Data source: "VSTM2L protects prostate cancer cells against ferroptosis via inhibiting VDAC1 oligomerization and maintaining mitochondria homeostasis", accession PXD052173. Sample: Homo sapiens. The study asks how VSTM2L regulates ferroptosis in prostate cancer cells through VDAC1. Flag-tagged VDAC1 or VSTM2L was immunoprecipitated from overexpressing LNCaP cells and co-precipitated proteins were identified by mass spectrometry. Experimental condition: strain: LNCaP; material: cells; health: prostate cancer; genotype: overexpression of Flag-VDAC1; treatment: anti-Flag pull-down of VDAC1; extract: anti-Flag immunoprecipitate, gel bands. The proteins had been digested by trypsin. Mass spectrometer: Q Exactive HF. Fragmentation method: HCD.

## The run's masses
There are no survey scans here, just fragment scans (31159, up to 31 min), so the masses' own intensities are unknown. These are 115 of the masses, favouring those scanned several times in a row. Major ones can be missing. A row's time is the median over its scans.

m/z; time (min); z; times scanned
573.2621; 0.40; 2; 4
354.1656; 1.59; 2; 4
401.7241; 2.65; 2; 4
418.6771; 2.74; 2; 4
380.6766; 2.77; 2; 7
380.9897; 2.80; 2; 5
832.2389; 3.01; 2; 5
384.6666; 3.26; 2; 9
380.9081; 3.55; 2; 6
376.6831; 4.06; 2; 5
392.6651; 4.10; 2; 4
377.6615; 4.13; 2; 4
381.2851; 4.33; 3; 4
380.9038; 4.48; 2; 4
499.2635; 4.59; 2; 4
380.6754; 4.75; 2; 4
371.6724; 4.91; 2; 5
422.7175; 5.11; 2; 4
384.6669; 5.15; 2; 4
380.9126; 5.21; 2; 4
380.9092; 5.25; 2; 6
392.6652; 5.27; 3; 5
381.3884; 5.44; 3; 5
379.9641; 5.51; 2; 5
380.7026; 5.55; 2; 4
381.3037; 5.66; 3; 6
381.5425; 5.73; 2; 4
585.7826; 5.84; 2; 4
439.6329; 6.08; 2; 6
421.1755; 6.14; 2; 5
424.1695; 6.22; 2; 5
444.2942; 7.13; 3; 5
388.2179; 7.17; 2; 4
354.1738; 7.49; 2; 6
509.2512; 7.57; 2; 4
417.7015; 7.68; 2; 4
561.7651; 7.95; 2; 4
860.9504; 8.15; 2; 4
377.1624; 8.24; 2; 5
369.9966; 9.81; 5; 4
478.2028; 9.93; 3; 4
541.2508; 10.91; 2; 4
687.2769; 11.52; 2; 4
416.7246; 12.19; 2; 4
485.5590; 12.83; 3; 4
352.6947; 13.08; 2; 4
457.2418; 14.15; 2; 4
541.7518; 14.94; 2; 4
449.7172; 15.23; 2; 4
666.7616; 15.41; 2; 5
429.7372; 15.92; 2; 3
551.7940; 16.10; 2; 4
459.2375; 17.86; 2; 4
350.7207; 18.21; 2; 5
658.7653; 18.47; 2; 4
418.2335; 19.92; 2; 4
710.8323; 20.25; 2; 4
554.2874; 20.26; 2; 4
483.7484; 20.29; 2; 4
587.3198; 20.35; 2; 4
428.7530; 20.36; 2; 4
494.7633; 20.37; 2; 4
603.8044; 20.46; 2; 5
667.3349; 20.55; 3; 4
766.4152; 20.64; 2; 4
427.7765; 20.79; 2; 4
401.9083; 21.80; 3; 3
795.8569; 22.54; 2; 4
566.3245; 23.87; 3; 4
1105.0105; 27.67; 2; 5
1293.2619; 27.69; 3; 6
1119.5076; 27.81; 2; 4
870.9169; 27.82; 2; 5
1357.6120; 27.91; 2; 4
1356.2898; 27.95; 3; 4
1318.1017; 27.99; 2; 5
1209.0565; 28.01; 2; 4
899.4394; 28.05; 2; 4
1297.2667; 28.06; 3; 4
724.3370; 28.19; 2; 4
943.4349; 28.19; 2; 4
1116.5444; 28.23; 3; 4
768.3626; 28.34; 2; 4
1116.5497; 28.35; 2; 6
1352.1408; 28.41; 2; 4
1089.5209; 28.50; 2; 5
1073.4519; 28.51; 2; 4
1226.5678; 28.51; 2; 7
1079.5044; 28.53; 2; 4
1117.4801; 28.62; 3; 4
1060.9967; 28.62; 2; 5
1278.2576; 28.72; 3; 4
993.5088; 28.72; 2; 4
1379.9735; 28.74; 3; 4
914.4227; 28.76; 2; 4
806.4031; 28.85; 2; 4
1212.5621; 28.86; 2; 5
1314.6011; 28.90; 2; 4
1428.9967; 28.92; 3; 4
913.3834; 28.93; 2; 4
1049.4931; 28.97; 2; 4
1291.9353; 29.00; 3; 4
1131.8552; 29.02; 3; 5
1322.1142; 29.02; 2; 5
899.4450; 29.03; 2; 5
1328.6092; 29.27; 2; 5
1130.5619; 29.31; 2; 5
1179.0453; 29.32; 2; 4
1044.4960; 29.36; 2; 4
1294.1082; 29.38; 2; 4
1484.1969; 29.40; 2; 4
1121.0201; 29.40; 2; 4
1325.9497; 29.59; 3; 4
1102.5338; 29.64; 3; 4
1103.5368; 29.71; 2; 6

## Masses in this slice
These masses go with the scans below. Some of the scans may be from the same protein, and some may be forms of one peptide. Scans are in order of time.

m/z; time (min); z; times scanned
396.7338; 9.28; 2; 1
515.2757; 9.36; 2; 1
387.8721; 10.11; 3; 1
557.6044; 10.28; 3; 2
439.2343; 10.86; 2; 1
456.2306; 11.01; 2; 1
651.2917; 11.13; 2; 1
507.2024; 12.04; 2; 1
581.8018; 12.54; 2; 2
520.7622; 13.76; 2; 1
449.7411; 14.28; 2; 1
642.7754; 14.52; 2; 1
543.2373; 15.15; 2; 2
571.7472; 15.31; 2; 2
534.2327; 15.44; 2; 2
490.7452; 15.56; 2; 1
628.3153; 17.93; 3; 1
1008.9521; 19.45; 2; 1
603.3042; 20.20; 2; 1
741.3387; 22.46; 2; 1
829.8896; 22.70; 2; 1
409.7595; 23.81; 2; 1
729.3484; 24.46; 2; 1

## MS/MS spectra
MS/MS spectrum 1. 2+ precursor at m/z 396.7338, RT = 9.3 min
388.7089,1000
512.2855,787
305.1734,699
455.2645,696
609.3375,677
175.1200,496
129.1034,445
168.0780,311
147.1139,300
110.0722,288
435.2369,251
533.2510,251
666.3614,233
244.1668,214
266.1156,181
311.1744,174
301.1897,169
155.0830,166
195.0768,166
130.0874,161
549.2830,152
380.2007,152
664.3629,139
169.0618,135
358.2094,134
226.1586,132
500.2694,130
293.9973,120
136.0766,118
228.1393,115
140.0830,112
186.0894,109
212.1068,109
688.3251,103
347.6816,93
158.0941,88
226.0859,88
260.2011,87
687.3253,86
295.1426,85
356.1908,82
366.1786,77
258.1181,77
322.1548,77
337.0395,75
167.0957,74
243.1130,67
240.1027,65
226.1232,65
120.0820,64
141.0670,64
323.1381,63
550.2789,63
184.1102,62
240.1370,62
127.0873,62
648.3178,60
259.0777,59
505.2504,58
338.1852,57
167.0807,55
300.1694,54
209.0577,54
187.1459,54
Top candidate: unidentified

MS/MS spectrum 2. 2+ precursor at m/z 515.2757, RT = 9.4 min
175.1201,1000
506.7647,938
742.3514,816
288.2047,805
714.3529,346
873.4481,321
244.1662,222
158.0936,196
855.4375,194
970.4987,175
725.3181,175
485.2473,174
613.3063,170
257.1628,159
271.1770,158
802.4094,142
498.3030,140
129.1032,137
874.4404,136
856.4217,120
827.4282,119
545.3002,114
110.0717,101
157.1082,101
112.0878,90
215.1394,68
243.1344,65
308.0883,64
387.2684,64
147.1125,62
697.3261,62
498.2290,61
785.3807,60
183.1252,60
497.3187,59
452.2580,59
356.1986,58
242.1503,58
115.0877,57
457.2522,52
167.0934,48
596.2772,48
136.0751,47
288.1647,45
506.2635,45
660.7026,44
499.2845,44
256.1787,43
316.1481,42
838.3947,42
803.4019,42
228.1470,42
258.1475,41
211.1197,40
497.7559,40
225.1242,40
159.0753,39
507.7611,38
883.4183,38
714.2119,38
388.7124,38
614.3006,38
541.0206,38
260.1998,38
Top candidate: RAQEQELR (firm, 99%)
Source protein: Ubiquitin carboxyl-terminal hydrolase 54 (USP54, Q70EL1)
Matched peaks: 175.1201 y1 | 506.7647 precursor-NH3^2+ | 742.3514 b6 | 288.2047 y2 | 714.3529 a6 | 873.4481 y7 | 158.0936 y1-NH3 | 855.4375 b7 | 725.3181 b6-NH3 | 485.2473 b4 | 613.3063 b5 | 271.1770 y2-NH3 | 802.4094 y6 | 856.4217 y7-NH3 | 157.1082 y1-H2O | 112.0878 imm(R-NH3) | 215.1394 internal EL-CO | 243.1344 internal EL | 785.3807 y6-NH3 | 457.2522 a4 | 596.2772 b5-NH3 | 228.1470 b2 | 211.1197 b2-NH3 | 225.1242 internal EL-H2O

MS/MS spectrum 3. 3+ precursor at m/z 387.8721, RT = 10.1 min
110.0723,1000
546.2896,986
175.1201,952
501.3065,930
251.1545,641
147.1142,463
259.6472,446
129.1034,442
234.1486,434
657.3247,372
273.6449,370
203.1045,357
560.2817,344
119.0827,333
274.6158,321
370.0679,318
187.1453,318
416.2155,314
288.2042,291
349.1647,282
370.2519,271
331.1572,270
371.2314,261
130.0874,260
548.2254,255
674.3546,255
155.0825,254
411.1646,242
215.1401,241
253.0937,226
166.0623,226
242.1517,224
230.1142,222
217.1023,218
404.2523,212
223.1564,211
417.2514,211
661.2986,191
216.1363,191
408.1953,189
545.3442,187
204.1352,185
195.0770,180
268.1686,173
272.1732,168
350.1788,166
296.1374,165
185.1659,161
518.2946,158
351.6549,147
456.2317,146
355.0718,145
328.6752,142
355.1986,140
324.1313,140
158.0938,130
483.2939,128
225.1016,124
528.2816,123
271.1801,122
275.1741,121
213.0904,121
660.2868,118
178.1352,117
Top candidate: LHSAHDPGLSK (firm, 99%)
Source protein: Ubiquitin carboxyl-terminal hydrolase 54 (USP54, Q70EL1)
Matched peaks: 110.0723 imm(H) | 546.2896 b5 | 501.3065 y5 | 251.1545 b2 | 147.1142 y1 | 129.1034 y1-H2O | 234.1486 y2 | 273.6449 b5^2+ | 331.1572 b6^2+ | 130.0874 y1-NH3 | 411.1646 internal SAHD | 242.1517 y5-H2O^2+ | 404.2523 y4 | 223.1564 a2 | 661.2986 b6 | 216.1363 y2-H2O | 408.1953 b8^2+ | 268.1686 internal PGL | 350.1788 y10^3+ | 296.1374 internal HSA | 456.2317 y9^2+ | 355.1986 internal PGLS | 324.1313 internal AHD | 483.2939 y5-H2O

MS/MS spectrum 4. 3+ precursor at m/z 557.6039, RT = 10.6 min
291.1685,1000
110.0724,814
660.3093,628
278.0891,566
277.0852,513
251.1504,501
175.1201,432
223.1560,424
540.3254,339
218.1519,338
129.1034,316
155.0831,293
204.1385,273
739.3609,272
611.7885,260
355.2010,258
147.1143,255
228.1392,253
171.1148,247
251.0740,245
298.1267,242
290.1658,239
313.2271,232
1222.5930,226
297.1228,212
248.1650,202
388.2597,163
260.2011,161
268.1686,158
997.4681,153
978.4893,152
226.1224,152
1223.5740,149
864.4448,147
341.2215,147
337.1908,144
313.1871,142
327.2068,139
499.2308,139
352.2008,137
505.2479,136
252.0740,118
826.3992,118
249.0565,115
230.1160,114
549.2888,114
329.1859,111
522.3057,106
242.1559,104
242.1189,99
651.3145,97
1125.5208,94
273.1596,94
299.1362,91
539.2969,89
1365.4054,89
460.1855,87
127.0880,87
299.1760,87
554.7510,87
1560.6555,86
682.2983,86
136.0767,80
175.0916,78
Top candidate: HLTPPQGNSPHSNER (firm, 99%)
Source protein: Protein Shroom3 (SHROOM3, Q8TF72)
Matched peaks: 110.0724 imm(H) | 660.3093 y12^2+ | 251.1504 b2 | 175.1201 y1 | 223.1560 a2 | 739.3609 y6 | 611.7885 y11^2+ | 997.4681 y9 | 499.2308 y9^2+ | 352.2008 b3 | 505.2479 y4 | 826.3992 y7 | 651.3145 y12-H2O^2+ | 1125.5208 y10 | 299.1362 internal NSP | 554.7510 y10-NH3^2+

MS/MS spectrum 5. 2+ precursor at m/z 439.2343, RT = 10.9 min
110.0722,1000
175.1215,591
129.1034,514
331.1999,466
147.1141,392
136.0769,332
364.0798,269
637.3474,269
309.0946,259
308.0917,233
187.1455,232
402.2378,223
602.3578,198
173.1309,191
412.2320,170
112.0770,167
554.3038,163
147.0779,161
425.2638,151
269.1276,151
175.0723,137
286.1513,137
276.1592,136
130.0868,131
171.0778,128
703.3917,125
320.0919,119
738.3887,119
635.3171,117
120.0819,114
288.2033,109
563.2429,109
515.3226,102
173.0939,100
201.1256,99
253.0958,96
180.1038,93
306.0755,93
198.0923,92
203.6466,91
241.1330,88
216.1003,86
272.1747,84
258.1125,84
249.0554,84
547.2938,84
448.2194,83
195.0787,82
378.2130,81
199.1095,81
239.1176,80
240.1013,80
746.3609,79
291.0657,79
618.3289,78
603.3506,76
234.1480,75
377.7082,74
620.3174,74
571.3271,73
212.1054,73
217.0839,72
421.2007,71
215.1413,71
Top candidate: SSTSIAPSK (firm, 99%)
Source protein: Ubiquitin carboxyl-terminal hydrolase 54 (USP54, Q70EL1)
Matched peaks: 129.1034 y1-H2O | 331.1999 y3 | 147.1141 y1 | 402.2378 y4 | 602.3578 y6 | 147.0779 a2 | 175.0723 b2 | 130.0868 y1-NH3 | 515.3226 y5 | 258.1125 b3-H2O | 234.1480 y2

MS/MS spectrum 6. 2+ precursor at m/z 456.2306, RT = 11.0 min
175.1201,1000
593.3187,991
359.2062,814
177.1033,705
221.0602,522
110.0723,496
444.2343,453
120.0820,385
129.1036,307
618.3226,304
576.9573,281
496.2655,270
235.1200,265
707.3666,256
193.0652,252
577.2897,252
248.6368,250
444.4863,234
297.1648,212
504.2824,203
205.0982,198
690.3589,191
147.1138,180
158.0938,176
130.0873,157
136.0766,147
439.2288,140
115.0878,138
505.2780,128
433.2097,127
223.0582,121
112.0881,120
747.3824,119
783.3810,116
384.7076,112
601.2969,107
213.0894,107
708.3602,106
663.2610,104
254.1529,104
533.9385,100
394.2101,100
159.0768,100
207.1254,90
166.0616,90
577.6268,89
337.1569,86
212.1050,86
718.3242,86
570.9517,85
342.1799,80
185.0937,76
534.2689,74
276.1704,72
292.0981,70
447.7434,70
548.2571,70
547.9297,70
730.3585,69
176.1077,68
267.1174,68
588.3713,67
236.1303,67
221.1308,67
Top candidate: GFNPHPSR (firm, 99%)
Source protein: Ubiquitin carboxyl-terminal hydrolase 54 (USP54, Q70EL1)
Matched peaks: 175.1201 y1 | 593.3187 y5 | 359.2062 y3 | 177.1033 a2 | 110.0723 imm(H) | 120.0820 imm(F) | 496.2655 y4 | 235.1200 internal PH | 707.3666 y6 | 248.6368 y4^2+ | 297.1648 y5^2+ | 205.0982 b2 | 158.0938 y1-NH3 | 112.0881 imm(R-NH3) | 207.1254 internal PH-CO | 212.1050 internal NP | 342.1799 y3-NH3 | 185.0937 internal PS

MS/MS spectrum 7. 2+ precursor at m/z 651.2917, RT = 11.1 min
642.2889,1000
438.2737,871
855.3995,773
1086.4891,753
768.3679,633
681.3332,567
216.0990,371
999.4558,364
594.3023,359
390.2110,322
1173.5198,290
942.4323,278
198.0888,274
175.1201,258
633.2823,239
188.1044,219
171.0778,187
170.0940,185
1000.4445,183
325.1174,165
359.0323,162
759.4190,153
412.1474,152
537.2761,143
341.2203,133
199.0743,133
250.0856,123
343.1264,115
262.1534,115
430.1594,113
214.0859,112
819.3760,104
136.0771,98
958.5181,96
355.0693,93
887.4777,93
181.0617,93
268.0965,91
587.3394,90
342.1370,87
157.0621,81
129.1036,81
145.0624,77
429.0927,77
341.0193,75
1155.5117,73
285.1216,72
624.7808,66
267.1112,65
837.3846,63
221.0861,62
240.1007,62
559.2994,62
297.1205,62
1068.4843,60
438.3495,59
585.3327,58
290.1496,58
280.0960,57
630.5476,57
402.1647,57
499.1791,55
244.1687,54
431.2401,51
Top candidate: QSSGSSSSGFGASR (firm, 99%)
Source protein: ATP-dependent RNA helicase DDX3Y (DDX3Y, O15523)
Matched peaks: 642.2889 precursor-H2O^2+ | 855.3995 y9 | 1086.4891 y12 | 768.3679 y8 | 681.3332 y7 | 216.0990 b2 | 999.4558 y11 | 594.3023 y6 | 390.2110 y4 | 1173.5198 y13 | 942.4323 y10 | 198.0888 b2-H2O | 175.1201 y1 | 188.1044 a2 | 537.2761 y5 | 199.0743 b2-NH3 | 343.1264 b4-NH3 | 262.1534 y2 | 430.1594 b5-NH3 | 145.0624 internal SG | 1155.5117 y13-H2O | 285.1216 b3-H2O | 837.3846 y9-H2O | 1068.4843 y12-H2O
Probable second peptide in the scan: SQEAQSLQQQR (2+), giving 431.2401 y3 | 559.2994 y4 | 759.4190 y6 | 887.4777 y7 | 958.5181 y8

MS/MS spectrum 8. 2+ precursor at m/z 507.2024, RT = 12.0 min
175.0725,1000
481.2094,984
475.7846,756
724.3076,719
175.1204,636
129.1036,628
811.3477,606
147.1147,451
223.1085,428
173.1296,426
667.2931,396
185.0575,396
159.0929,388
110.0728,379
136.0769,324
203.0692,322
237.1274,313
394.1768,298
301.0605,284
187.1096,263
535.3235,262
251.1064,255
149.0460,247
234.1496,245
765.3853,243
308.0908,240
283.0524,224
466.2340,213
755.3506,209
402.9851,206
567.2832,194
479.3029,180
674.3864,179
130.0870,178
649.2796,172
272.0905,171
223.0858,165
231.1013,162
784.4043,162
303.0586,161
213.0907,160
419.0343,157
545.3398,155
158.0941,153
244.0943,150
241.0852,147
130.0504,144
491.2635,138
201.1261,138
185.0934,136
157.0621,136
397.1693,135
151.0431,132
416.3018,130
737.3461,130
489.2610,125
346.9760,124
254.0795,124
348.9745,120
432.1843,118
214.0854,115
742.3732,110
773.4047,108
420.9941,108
Top candidate: DSSGWSC(+57.02)SK (firm, 99%)
Source protein: ATP-dependent RNA helicase DDX3Y (DDX3Y, O15523)
Matched peaks: 175.0725 a2 | 481.2094 y4 | 724.3076 y6 | 129.1036 y1-H2O | 811.3477 y7 | 147.1147 y1 | 667.2931 y5 | 185.0575 b2-H2O | 159.0929 imm(W) | 203.0692 b2 | 394.1768 y3 | 234.1496 y2 | 130.0870 y1-NH3 | 649.2796 y5-H2O | 272.0905 b3-H2O | 397.1693 y7-H2O^2+

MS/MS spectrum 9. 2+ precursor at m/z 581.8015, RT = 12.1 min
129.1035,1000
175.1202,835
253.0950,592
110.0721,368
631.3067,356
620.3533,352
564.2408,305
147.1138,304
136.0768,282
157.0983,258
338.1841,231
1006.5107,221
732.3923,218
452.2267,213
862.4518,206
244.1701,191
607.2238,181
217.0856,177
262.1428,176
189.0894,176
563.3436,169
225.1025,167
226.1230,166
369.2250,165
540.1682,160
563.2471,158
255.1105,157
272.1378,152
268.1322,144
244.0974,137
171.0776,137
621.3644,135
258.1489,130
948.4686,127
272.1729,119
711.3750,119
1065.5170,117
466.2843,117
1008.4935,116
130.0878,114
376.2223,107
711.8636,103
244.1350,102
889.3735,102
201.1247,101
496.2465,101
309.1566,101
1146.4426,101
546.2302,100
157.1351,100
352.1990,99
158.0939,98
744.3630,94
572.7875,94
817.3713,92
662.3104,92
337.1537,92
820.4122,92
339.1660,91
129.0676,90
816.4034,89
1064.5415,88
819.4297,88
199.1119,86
Top candidate: GVGSGGQGPPPPR (firm, 99%)
Source protein: Protein PRRC2A (PRRC2A, P48634)
Matched peaks: 129.1035 a2 | 175.1202 y1 | 620.3533 y6 | 157.0983 b2 | 1006.5107 y11 | 862.4518 y9 | 369.2250 y3 | 272.1729 y2 | 466.2843 y4 | 352.1990 y3-NH3 | 158.0939 y1-NH3

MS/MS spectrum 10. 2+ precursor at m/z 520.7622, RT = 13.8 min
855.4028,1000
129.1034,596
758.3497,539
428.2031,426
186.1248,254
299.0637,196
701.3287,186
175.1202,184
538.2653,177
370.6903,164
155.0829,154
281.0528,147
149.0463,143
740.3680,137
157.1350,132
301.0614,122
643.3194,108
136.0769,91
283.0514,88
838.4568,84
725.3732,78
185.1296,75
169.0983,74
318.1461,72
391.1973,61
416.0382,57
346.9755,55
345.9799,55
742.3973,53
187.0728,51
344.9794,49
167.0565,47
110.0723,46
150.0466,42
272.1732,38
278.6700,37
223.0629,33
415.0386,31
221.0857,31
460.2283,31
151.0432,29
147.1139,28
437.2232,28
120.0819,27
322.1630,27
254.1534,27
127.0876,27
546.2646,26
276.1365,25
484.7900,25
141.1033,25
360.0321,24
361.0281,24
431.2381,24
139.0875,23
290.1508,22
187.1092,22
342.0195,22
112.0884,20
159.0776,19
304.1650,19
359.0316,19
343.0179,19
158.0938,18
Top candidate: GKPGYFSER (firm, 99%)
Source protein: ATP-dependent RNA helicase DDX3Y (DDX3Y, O15523)
Matched peaks: 855.4028 y7 | 758.3497 y6 | 428.2031 y7^2+ | 186.1248 b2 | 701.3287 y5 | 175.1202 y1 | 538.2653 y4 | 155.0829 internal PG | 136.0769 imm(Y) | 169.0983 b2-NH3 | 318.1461 internal PGY | 391.1973 y3 | 120.0819 imm(F) | 127.0876 internal PG-CO | 112.0884 imm(R-NH3) | 304.1650 y2 | 158.0938 y1-NH3

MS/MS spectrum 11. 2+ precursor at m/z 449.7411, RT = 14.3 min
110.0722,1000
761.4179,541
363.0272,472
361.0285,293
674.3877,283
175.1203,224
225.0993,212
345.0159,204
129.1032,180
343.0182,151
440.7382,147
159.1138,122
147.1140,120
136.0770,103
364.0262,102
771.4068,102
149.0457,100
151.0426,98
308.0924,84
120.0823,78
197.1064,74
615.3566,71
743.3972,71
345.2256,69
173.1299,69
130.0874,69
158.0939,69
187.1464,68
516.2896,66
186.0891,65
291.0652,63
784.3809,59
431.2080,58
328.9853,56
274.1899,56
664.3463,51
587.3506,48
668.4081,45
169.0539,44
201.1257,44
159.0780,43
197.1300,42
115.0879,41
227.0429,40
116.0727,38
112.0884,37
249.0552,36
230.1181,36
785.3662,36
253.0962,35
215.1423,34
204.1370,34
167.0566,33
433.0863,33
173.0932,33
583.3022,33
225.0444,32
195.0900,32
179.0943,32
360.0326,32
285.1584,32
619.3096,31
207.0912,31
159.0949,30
Top candidate: HSSLELGR (firm, 99%)
Source protein: Protein Shroom3 (SHROOM3, Q8TF72)
Matched peaks: 110.0722 imm(H) | 761.4179 y7 | 674.3877 y6 | 175.1203 y1 | 225.0993 b2 | 440.7382 precursor-H2O^2+ | 197.1064 a2 | 345.2256 y3 | 173.1299 internal SL-CO | 158.0939 y1-NH3 | 587.3506 y5 | 201.1257 internal SL | 112.0884 imm(R-NH3) | 207.0912 b2-H2O

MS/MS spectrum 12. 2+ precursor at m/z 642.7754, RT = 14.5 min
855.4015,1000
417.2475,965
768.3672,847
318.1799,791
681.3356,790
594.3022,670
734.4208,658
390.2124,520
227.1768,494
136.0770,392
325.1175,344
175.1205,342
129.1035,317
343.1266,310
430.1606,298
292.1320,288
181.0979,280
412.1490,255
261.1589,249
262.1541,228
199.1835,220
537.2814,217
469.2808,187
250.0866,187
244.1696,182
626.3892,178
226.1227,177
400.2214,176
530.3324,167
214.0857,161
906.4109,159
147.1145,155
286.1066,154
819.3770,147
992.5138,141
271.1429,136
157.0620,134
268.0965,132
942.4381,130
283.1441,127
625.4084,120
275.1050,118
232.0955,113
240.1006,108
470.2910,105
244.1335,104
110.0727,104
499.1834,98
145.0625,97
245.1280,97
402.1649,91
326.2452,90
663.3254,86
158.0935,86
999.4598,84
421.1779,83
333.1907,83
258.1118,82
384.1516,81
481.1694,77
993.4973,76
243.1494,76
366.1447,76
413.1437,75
Compared with scan 7, this peptide measures about 17.03 Da lighter. Shared peaks include scan 7's y4, y5, y6, y7, y8, y9, y10 and y11.
Top candidate: (-17.03)-QSSGSSSSGFGASR (firm, 99%)
Source protein: ATP-dependent RNA helicase DDX3Y (DDX3Y, O15523)
Matched peaks: 855.4015 y9 | 768.3672 y8 | 681.3356 y7 | 594.3022 y6 | 390.2124 y4 | 325.1175 b4-H2O | 175.1205 y1 | 343.1266 b4 | 430.1606 b5 | 292.1320 internal SGF | 412.1490 b5-H2O | 262.1541 y2 | 537.2814 y5 | 214.0857 internal SSG-H2O | 286.1066 b3 | 268.0965 b3-H2O | 942.4381 y10 | 232.0955 internal SSG | 499.1834 b6-H2O | 145.0625 internal SG | 245.1280 y2-NH3 | 402.1649 a5 | 663.3254 y7-H2O | 158.0935 y1-NH3 | 999.4598 y11 | 333.1907 y3 | 258.1118 a3

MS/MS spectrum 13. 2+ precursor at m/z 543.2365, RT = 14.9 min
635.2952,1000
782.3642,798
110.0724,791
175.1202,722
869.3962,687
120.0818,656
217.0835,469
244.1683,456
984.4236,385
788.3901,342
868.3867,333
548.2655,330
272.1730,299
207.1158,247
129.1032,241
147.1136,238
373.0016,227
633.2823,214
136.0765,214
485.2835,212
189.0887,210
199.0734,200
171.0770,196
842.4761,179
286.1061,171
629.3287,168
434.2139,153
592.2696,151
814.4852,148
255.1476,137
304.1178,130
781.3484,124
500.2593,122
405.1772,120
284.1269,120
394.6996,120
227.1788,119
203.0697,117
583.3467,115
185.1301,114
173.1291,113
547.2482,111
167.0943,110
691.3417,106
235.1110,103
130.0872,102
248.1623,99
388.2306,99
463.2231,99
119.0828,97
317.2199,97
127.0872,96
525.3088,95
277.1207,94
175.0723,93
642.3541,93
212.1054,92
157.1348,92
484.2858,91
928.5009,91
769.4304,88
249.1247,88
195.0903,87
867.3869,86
Top candidate: TDSFSC(+57.02)NVR (firm, 99%)
Matched peaks: 635.2952 y5 | 782.3642 y6 | 175.1202 y1 | 869.3962 y7 | 120.0818 imm(F) | 217.0835 b2 | 984.4236 y8 | 548.2655 y4 | 207.1158 internal SF-CO | 189.0887 a2 | 199.0734 b2-H2O | 286.1061 b3-H2O | 304.1178 b3 | 235.1110 internal SF | 388.2306 y3

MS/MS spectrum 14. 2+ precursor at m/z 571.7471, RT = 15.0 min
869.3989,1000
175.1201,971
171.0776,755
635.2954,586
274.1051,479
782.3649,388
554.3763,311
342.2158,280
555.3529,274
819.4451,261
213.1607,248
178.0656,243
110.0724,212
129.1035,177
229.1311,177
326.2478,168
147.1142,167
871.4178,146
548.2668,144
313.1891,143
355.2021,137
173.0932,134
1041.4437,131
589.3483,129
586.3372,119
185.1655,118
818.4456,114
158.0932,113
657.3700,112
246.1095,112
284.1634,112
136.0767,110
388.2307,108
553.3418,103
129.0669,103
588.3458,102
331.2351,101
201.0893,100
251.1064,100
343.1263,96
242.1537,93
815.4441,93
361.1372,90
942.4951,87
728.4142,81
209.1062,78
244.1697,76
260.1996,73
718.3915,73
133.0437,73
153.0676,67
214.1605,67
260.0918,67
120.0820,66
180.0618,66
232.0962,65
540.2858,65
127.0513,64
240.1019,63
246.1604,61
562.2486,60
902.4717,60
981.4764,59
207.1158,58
Compared with scan 13, this peptide measures about 57.02 Da heavier. Recurring here: that scan's y1, y3, y4, y5, y6 and y7. Shifted by that mass: that scan's b2 to 274.1051, b3 to 361.1372, y8 to 1041.4437.
Top candidate: TD(+57.02)SFSC(+57.02)NVR (good, 90%)
Matched peaks: 869.3989 y7 | 175.1201 y1 | 635.2954 y5 | 274.1051 b2 | 782.3649 y6 | 548.2668 y4 | 1041.4437 y8 | 158.0932 y1-NH3 | 246.1095 a2 | 388.2307 y3 | 343.1263 b3-H2O | 361.1372 b3 | 133.0437 imm(C(cam)) | 120.0820 imm(F)

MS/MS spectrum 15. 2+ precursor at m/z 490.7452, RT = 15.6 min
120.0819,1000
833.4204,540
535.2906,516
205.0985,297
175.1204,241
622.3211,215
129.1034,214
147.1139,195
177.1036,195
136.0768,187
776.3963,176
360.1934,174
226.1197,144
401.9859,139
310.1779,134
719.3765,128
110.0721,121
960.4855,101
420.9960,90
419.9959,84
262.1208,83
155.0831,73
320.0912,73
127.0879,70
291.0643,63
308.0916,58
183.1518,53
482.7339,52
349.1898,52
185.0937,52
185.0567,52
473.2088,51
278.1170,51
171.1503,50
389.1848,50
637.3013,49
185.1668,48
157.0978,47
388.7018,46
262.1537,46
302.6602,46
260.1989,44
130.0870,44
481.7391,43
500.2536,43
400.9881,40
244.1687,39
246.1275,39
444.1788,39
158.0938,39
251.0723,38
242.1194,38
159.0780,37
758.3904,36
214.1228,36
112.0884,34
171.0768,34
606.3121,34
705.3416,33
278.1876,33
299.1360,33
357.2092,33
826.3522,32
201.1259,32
Top candidate: FGGPSPQYK (firm, 99%)
Source protein: Ubiquitin carboxyl-terminal hydrolase 54 (USP54, Q70EL1)
Matched peaks: 120.0819 imm(F) | 833.4204 y8 | 535.2906 y4 | 205.0985 b2 | 622.3211 y5 | 129.1034 y1-H2O | 147.1139 y1 | 177.1036 a2 | 136.0768 imm(Y) | 776.3963 y7 | 360.1934 y6^2+ | 226.1197 internal PQ | 310.1779 y2 | 719.3765 y6 | 262.1208 b3 | 155.0831 internal GP | 127.0879 internal GP-CO | 185.0937 internal PS | 389.1848 internal PQY | 157.0978 internal PS-CO | 388.7018 y7^2+ | 302.6602 y5-H2O^2+ | 130.0870 y1-NH3 | 481.7391 precursor-H2O^2+ | 758.3904 y7-H2O | 299.1360 internal GGPS

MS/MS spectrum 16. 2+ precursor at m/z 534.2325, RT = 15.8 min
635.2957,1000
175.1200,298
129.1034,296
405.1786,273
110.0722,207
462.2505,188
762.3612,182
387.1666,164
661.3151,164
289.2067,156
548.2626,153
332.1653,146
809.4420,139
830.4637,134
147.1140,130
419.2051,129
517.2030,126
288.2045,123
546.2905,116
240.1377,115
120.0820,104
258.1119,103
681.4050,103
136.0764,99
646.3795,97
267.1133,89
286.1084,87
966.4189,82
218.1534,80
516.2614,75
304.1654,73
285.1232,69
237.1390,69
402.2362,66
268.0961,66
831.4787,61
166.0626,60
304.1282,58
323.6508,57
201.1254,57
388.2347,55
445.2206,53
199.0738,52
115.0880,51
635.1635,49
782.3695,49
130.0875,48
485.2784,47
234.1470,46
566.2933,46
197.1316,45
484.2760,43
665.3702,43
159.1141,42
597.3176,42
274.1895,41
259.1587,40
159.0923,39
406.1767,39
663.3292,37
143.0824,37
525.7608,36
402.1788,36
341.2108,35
Compared with scan 13, the neutral mass is about 18.01 Da lighter. The peaks in common include scan 13's y1, y3, y4, y5 and y6. Moved by the same mass: scan 13's b2 to 199.0738, b3 to 286.1084, y8 to 966.4189.
Top candidate: TD(-18.01)SFSC(+57.02)NVR (fair, 65%) or TDS(-18.01)FSC(+57.02)NVR (speculative, 15%) or T(-18.01)DSFSC(+57.02)NVR (speculative, 10%)
Matched peaks (best match): 635.2957 y5 | 175.1200 y1 | 548.2626 y4 | 120.0820 imm(F) | 258.1119 a3 | 286.1084 b3 | 966.4189 y8 | 268.0961 b3-H2O | 388.2347 y3 | 199.0738 b2 | 782.3695 y6 | 274.1895 y2

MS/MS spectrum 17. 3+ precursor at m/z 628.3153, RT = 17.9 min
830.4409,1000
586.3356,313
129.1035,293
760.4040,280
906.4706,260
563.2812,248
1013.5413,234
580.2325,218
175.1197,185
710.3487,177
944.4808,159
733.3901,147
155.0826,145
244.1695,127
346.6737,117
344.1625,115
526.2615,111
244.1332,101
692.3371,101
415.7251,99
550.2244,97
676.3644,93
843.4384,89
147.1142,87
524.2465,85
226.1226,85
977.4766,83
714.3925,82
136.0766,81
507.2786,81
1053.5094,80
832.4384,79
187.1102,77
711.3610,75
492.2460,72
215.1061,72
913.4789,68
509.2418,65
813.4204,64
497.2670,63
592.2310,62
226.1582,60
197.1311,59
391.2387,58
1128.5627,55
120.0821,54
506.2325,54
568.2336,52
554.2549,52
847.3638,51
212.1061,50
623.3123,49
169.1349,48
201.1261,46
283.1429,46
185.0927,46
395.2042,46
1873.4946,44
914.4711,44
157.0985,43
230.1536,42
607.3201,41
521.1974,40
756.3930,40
Top candidate: KDPANPSPVM(+15.99)PGIATSER (firm, 99%)
Source protein: Ubiquitin carboxyl-terminal hydrolase 54 (USP54, Q70EL1)
Matched peaks: 830.4409 y8 | 906.4706 b9 | 563.2812 y5 | 175.1197 y1 | 710.3487 b7 | 733.3901 y7 | 155.0826 internal PG | 346.6737 b7-H2O^2+ | 344.1625 internal PVM(+15.99) | 526.2615 b5 | 244.1332 b2 | 692.3371 b7-H2O | 415.7251 y8^2+ | 676.3644 y6 | 226.1226 b2-H2O | 977.4766 y9 | 1053.5094 b10 | 492.2460 y4 | 913.4789 y9-CH4SO | 509.2418 b5-NH3 | 813.4204 y8-NH3 | 197.1311 internal PV | 212.1061 internal NP | 623.3123 b6 | 169.1349 internal PV-CO | 283.1429 internal PAN | 185.0927 internal PS | 395.2042 b8-H2O^2+ | 157.0985 internal PS-CO

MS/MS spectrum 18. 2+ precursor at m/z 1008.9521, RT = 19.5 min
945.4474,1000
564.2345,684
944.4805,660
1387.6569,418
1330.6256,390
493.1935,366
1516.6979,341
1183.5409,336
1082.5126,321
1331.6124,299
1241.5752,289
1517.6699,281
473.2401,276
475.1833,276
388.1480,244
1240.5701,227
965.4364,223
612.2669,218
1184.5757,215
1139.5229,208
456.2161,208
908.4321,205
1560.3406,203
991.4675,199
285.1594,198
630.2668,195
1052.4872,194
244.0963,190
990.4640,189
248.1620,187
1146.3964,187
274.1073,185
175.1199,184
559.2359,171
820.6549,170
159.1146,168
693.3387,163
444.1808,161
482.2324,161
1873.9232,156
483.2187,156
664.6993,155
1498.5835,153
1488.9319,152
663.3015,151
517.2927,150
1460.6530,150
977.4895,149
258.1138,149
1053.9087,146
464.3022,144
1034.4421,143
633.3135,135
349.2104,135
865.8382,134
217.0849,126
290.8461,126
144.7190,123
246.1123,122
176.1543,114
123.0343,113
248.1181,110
Top candidate: SENGLEFTSSGSANTE(+57.02)TTK (speculative, 35%)
Source protein: Non-selective voltage-gated ion channel VDAC1 (VDAC1, P21796), if the peptide is right
Matched peaks: 1387.6569 y13 | 1516.6979 y14 | 1241.5752 y12 isotope | 388.1480 b4 | 1240.5701 y12 | 965.4364 b9 | 612.2669 b6-H2O | 1139.5229 y11 | 908.4321 y8 | 285.1594 internal NGL | 630.2668 b6 | 1052.4872 y10 | 248.1620 y2 | 483.2187 b5-H2O | 1034.4421 b10-H2O | 349.2104 y3 | 217.0849 b2

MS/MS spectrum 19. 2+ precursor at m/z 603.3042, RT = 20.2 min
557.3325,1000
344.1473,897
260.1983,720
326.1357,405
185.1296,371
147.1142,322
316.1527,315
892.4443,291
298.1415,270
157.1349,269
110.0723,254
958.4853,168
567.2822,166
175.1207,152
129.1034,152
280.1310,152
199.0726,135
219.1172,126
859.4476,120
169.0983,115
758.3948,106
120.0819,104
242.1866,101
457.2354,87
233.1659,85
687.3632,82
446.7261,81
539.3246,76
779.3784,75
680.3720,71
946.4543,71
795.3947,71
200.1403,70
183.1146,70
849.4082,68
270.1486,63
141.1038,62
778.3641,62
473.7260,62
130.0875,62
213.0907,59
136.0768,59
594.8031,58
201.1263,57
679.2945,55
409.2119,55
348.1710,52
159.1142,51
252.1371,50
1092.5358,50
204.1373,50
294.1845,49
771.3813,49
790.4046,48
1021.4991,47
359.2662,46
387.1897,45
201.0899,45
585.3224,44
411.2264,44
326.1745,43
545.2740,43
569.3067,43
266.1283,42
Top candidate: LAEPDIYQEK (firm, 99%)
Source protein: Ubiquitin carboxyl-terminal hydrolase 54 (USP54, Q70EL1)
Matched peaks: 185.1296 b2 | 147.1142 y1 | 892.4443 y7 | 298.1415 internal AEP | 157.1349 a2 | 567.2822 y4 | 129.1034 y1-H2O | 280.1310 internal AEP-H2O | 446.7261 y7^2+ | 680.3720 y5 | 795.3947 y6 | 778.3641 y6-NH3 | 130.0875 y1-NH3 | 136.0768 imm(Y) | 594.8031 precursor-NH3^2+ | 1092.5358 y9 | 1021.4991 y8 | 387.1897 y3-NH3 | 411.2264 b4 | 326.1745 internal PDI

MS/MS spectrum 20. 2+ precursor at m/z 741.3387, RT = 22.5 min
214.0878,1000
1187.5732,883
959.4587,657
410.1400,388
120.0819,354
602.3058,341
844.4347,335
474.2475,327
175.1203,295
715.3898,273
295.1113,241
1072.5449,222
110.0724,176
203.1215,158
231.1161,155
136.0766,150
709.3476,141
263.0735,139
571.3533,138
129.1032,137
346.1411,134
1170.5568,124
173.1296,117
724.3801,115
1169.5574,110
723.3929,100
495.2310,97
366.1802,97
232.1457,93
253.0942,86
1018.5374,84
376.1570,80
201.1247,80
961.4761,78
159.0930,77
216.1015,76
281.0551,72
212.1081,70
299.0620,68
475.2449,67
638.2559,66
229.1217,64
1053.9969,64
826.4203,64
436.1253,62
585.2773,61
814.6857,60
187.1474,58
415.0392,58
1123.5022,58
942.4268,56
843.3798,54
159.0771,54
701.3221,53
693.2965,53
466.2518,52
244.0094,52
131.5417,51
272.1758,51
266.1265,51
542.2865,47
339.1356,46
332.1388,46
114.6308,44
Top candidate: FM(+15.99)DLDELQNQGR (firm, 99%)
Source protein: Ubiquitin carboxyl-terminal hydrolase 54 (USP54, Q70EL1)
Matched peaks: 1187.5732 y10 | 959.4587 y8 | 410.1400 b3 | 120.0819 imm(F) | 602.3058 y5 | 844.4347 y7 | 474.2475 y4 | 175.1203 y1 | 715.3898 y6 | 295.1113 b2 | 1072.5449 y9 | 231.1161 b2-CH4SO | 709.3476 precursor-CH4SO^2+ | 263.0735 internal M(+15.99)D | 346.1411 b3-CH4SO | 1170.5568 y10-NH3 | 1169.5574 y10-H2O | 232.1457 y2 | 376.1570 internal M(+15.99)DL | 201.1247 internal DL-CO | 638.2559 b5 | 229.1217 internal DL | 826.4203 y7-H2O | 585.2773 y5-NH3 | 942.4268 y8-NH3

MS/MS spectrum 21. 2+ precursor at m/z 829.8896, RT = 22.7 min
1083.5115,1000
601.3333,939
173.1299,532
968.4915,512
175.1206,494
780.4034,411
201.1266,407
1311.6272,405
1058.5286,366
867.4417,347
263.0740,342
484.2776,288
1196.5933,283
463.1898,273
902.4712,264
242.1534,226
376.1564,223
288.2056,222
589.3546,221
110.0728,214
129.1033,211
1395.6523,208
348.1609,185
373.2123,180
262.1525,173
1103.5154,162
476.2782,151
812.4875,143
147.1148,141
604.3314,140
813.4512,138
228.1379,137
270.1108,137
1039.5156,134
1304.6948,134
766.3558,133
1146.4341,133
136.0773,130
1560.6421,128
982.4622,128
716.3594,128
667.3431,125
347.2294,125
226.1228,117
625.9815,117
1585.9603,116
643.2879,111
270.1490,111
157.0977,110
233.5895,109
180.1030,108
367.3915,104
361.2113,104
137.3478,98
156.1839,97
Top candidate: TVM(+15.99)DIDTSGTFNVSR (firm, 99%)
Source protein: Peroxisomal 2,4-dienoyl-CoA reductase [(3E)-enoyl-CoA-producing] (DECR2, Q9NUI1)
Matched peaks: 1083.5115 y10 | 173.1299 a2 | 968.4915 y9 | 175.1206 y1 | 780.4034 y7 | 201.1266 b2 | 1311.6272 y12 | 867.4417 y8 | 263.0740 internal M(+15.99)D | 1196.5933 y11 | 463.1898 b4 | 376.1564 internal M(+15.99)DI | 348.1609 b3 | 262.1525 y2 | 604.3314 y5-H2O

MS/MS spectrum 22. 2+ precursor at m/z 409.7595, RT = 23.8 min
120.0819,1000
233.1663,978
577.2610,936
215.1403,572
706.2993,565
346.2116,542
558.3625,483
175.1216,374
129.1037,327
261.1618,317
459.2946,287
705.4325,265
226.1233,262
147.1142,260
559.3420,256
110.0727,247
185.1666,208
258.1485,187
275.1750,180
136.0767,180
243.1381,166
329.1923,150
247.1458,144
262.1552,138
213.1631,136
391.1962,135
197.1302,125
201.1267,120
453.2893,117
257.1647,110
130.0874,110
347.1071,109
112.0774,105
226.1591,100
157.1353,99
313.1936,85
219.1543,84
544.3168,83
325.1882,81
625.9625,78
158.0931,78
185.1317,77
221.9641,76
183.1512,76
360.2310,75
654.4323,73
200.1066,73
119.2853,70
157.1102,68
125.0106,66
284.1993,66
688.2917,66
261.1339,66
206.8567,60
Top candidate: LFVIAQK (firm, 99%)
Source protein: Probable U3 small nucleolar RNA-associated protein 11 (UTP11, Q9Y3A2)
Matched peaks: 120.0819 imm(F) | 233.1663 a2 | 346.2116 y3 | 558.3625 y5 | 129.1037 y1-H2O | 261.1618 b2 | 459.2946 y4 | 705.4325 y6 | 147.1142 y1 | 185.1666 internal VI-CO | 258.1485 y2-NH3 | 275.1750 y2 | 247.1458 internal FV | 213.1631 internal VI | 257.1647 y2-H2O | 130.0874 y1-NH3 | 157.1353 internal IA-CO | 185.1317 internal IA | 360.2310 b3 | 200.1066 internal AQ | 284.1993 internal VIA

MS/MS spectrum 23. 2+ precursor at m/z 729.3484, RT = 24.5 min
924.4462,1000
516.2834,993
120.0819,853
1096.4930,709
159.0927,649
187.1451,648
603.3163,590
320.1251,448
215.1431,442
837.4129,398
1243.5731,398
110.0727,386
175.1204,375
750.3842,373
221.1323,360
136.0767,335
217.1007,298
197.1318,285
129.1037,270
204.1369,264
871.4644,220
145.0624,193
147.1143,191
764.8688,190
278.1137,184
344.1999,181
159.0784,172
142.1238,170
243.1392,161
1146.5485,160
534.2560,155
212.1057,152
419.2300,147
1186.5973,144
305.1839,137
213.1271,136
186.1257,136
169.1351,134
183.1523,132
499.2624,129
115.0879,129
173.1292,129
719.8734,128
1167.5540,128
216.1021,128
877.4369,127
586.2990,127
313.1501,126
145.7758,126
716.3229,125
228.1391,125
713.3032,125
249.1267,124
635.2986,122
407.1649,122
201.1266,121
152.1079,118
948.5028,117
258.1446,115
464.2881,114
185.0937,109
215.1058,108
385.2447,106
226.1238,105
Top candidate: LTFD(+57.02)SSFSPNTGK (good, 90%)
Source protein: Non-selective voltage-gated ion channel VDAC1 (VDAC1, P21796)
Matched peaks: 924.4462 y9 | 516.2834 y5 | 120.0819 imm(F) | 1096.4930 y10 | 187.1451 a2 | 603.3163 y6 | 320.1251 internal FD(+57.02) | 215.1431 b2 | 837.4129 y8 | 1243.5731 y11 | 750.3842 y7 | 221.1323 internal TF-CO | 197.1318 b2-H2O | 129.1037 y1-H2O | 204.1369 y2 | 147.1143 y1 | 344.1999 b3-H2O | 159.0784 internal TG | 534.2560 b4 | 212.1057 internal PN | 419.2300 y4 | 305.1839 y3 | 186.1257 y2-H2O | 499.2624 y5-NH3 | 216.1021 internal NT | 586.2990 y6-NH3 | 249.1267 internal TF | 185.0937 internal SP

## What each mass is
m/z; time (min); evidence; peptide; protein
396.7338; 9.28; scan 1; unlabelled; -
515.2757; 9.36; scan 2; RAQEQELR; USP54
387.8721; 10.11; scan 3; LHSAHDPGLSK; USP54
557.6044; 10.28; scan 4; HLTPPQGNSPHSNER; SHROOM3
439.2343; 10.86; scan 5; SSTSIAPSK; USP54
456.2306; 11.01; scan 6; GFNPHPSR; USP54
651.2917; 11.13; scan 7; QSSGSSSSGFGASR; DDX3Y
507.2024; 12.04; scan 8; DSSGWSC(+57.02)SK; DDX3Y
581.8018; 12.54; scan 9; GVGSGGQGPPPPR; PRRC2A
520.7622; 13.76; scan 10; GKPGYFSER; DDX3Y
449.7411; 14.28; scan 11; HSSLELGR; SHROOM3
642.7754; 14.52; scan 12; (-17.03)-QSSGSSSSGFGASR; DDX3Y
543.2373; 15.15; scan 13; TDSFSC(+57.02)NVR; -
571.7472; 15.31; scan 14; TD(+57.02)SFSC(+57.02)NVR; -
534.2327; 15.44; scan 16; TD(-18.01)SFSC(+57.02)NVR (site uncertain); -
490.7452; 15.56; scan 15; FGGPSPQYK; USP54
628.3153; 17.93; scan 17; KDPANPSPVM(+15.99)PGIATSER; USP54
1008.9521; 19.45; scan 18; SENGLEFTSSGSANTE(+57.02)TTK (only a guess); VDAC1, if the peptide is right
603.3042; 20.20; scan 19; LAEPDIYQEK; USP54
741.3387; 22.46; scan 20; FM(+15.99)DLDELQNQGR; USP54
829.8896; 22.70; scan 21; TVM(+15.99)DIDTSGTFNVSR; DECR2
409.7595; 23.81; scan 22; LFVIAQK; UTP11
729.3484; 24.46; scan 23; LTFD(+57.02)SSFSPNTGK; VDAC1

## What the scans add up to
- Scans 2, 3, 5, 6, 15, 17, 19 and 20: 8 peptides of Ubiquitin carboxyl-terminal hydrolase 54 (USP54, Q70EL1). These scans cover residues 23-31, 628-636, 751-758, 770-789, 1030-1047, 1227-1236 and 1360-1370 of its 1684 residues.
- Scans 4 and 11: 2 peptides of Protein Shroom3 (SHROOM3, Q8TF72). These scans cover residues 574-588 and 675-682 of its 1996 residues.
- Scans 7, 8, 10 and 12: 3 peptides of ATP-dependent RNA helicase DDX3Y (DDX3Y, O15523). These scans cover residues 56-64, 79-87 and 602-615 of its 660 residues.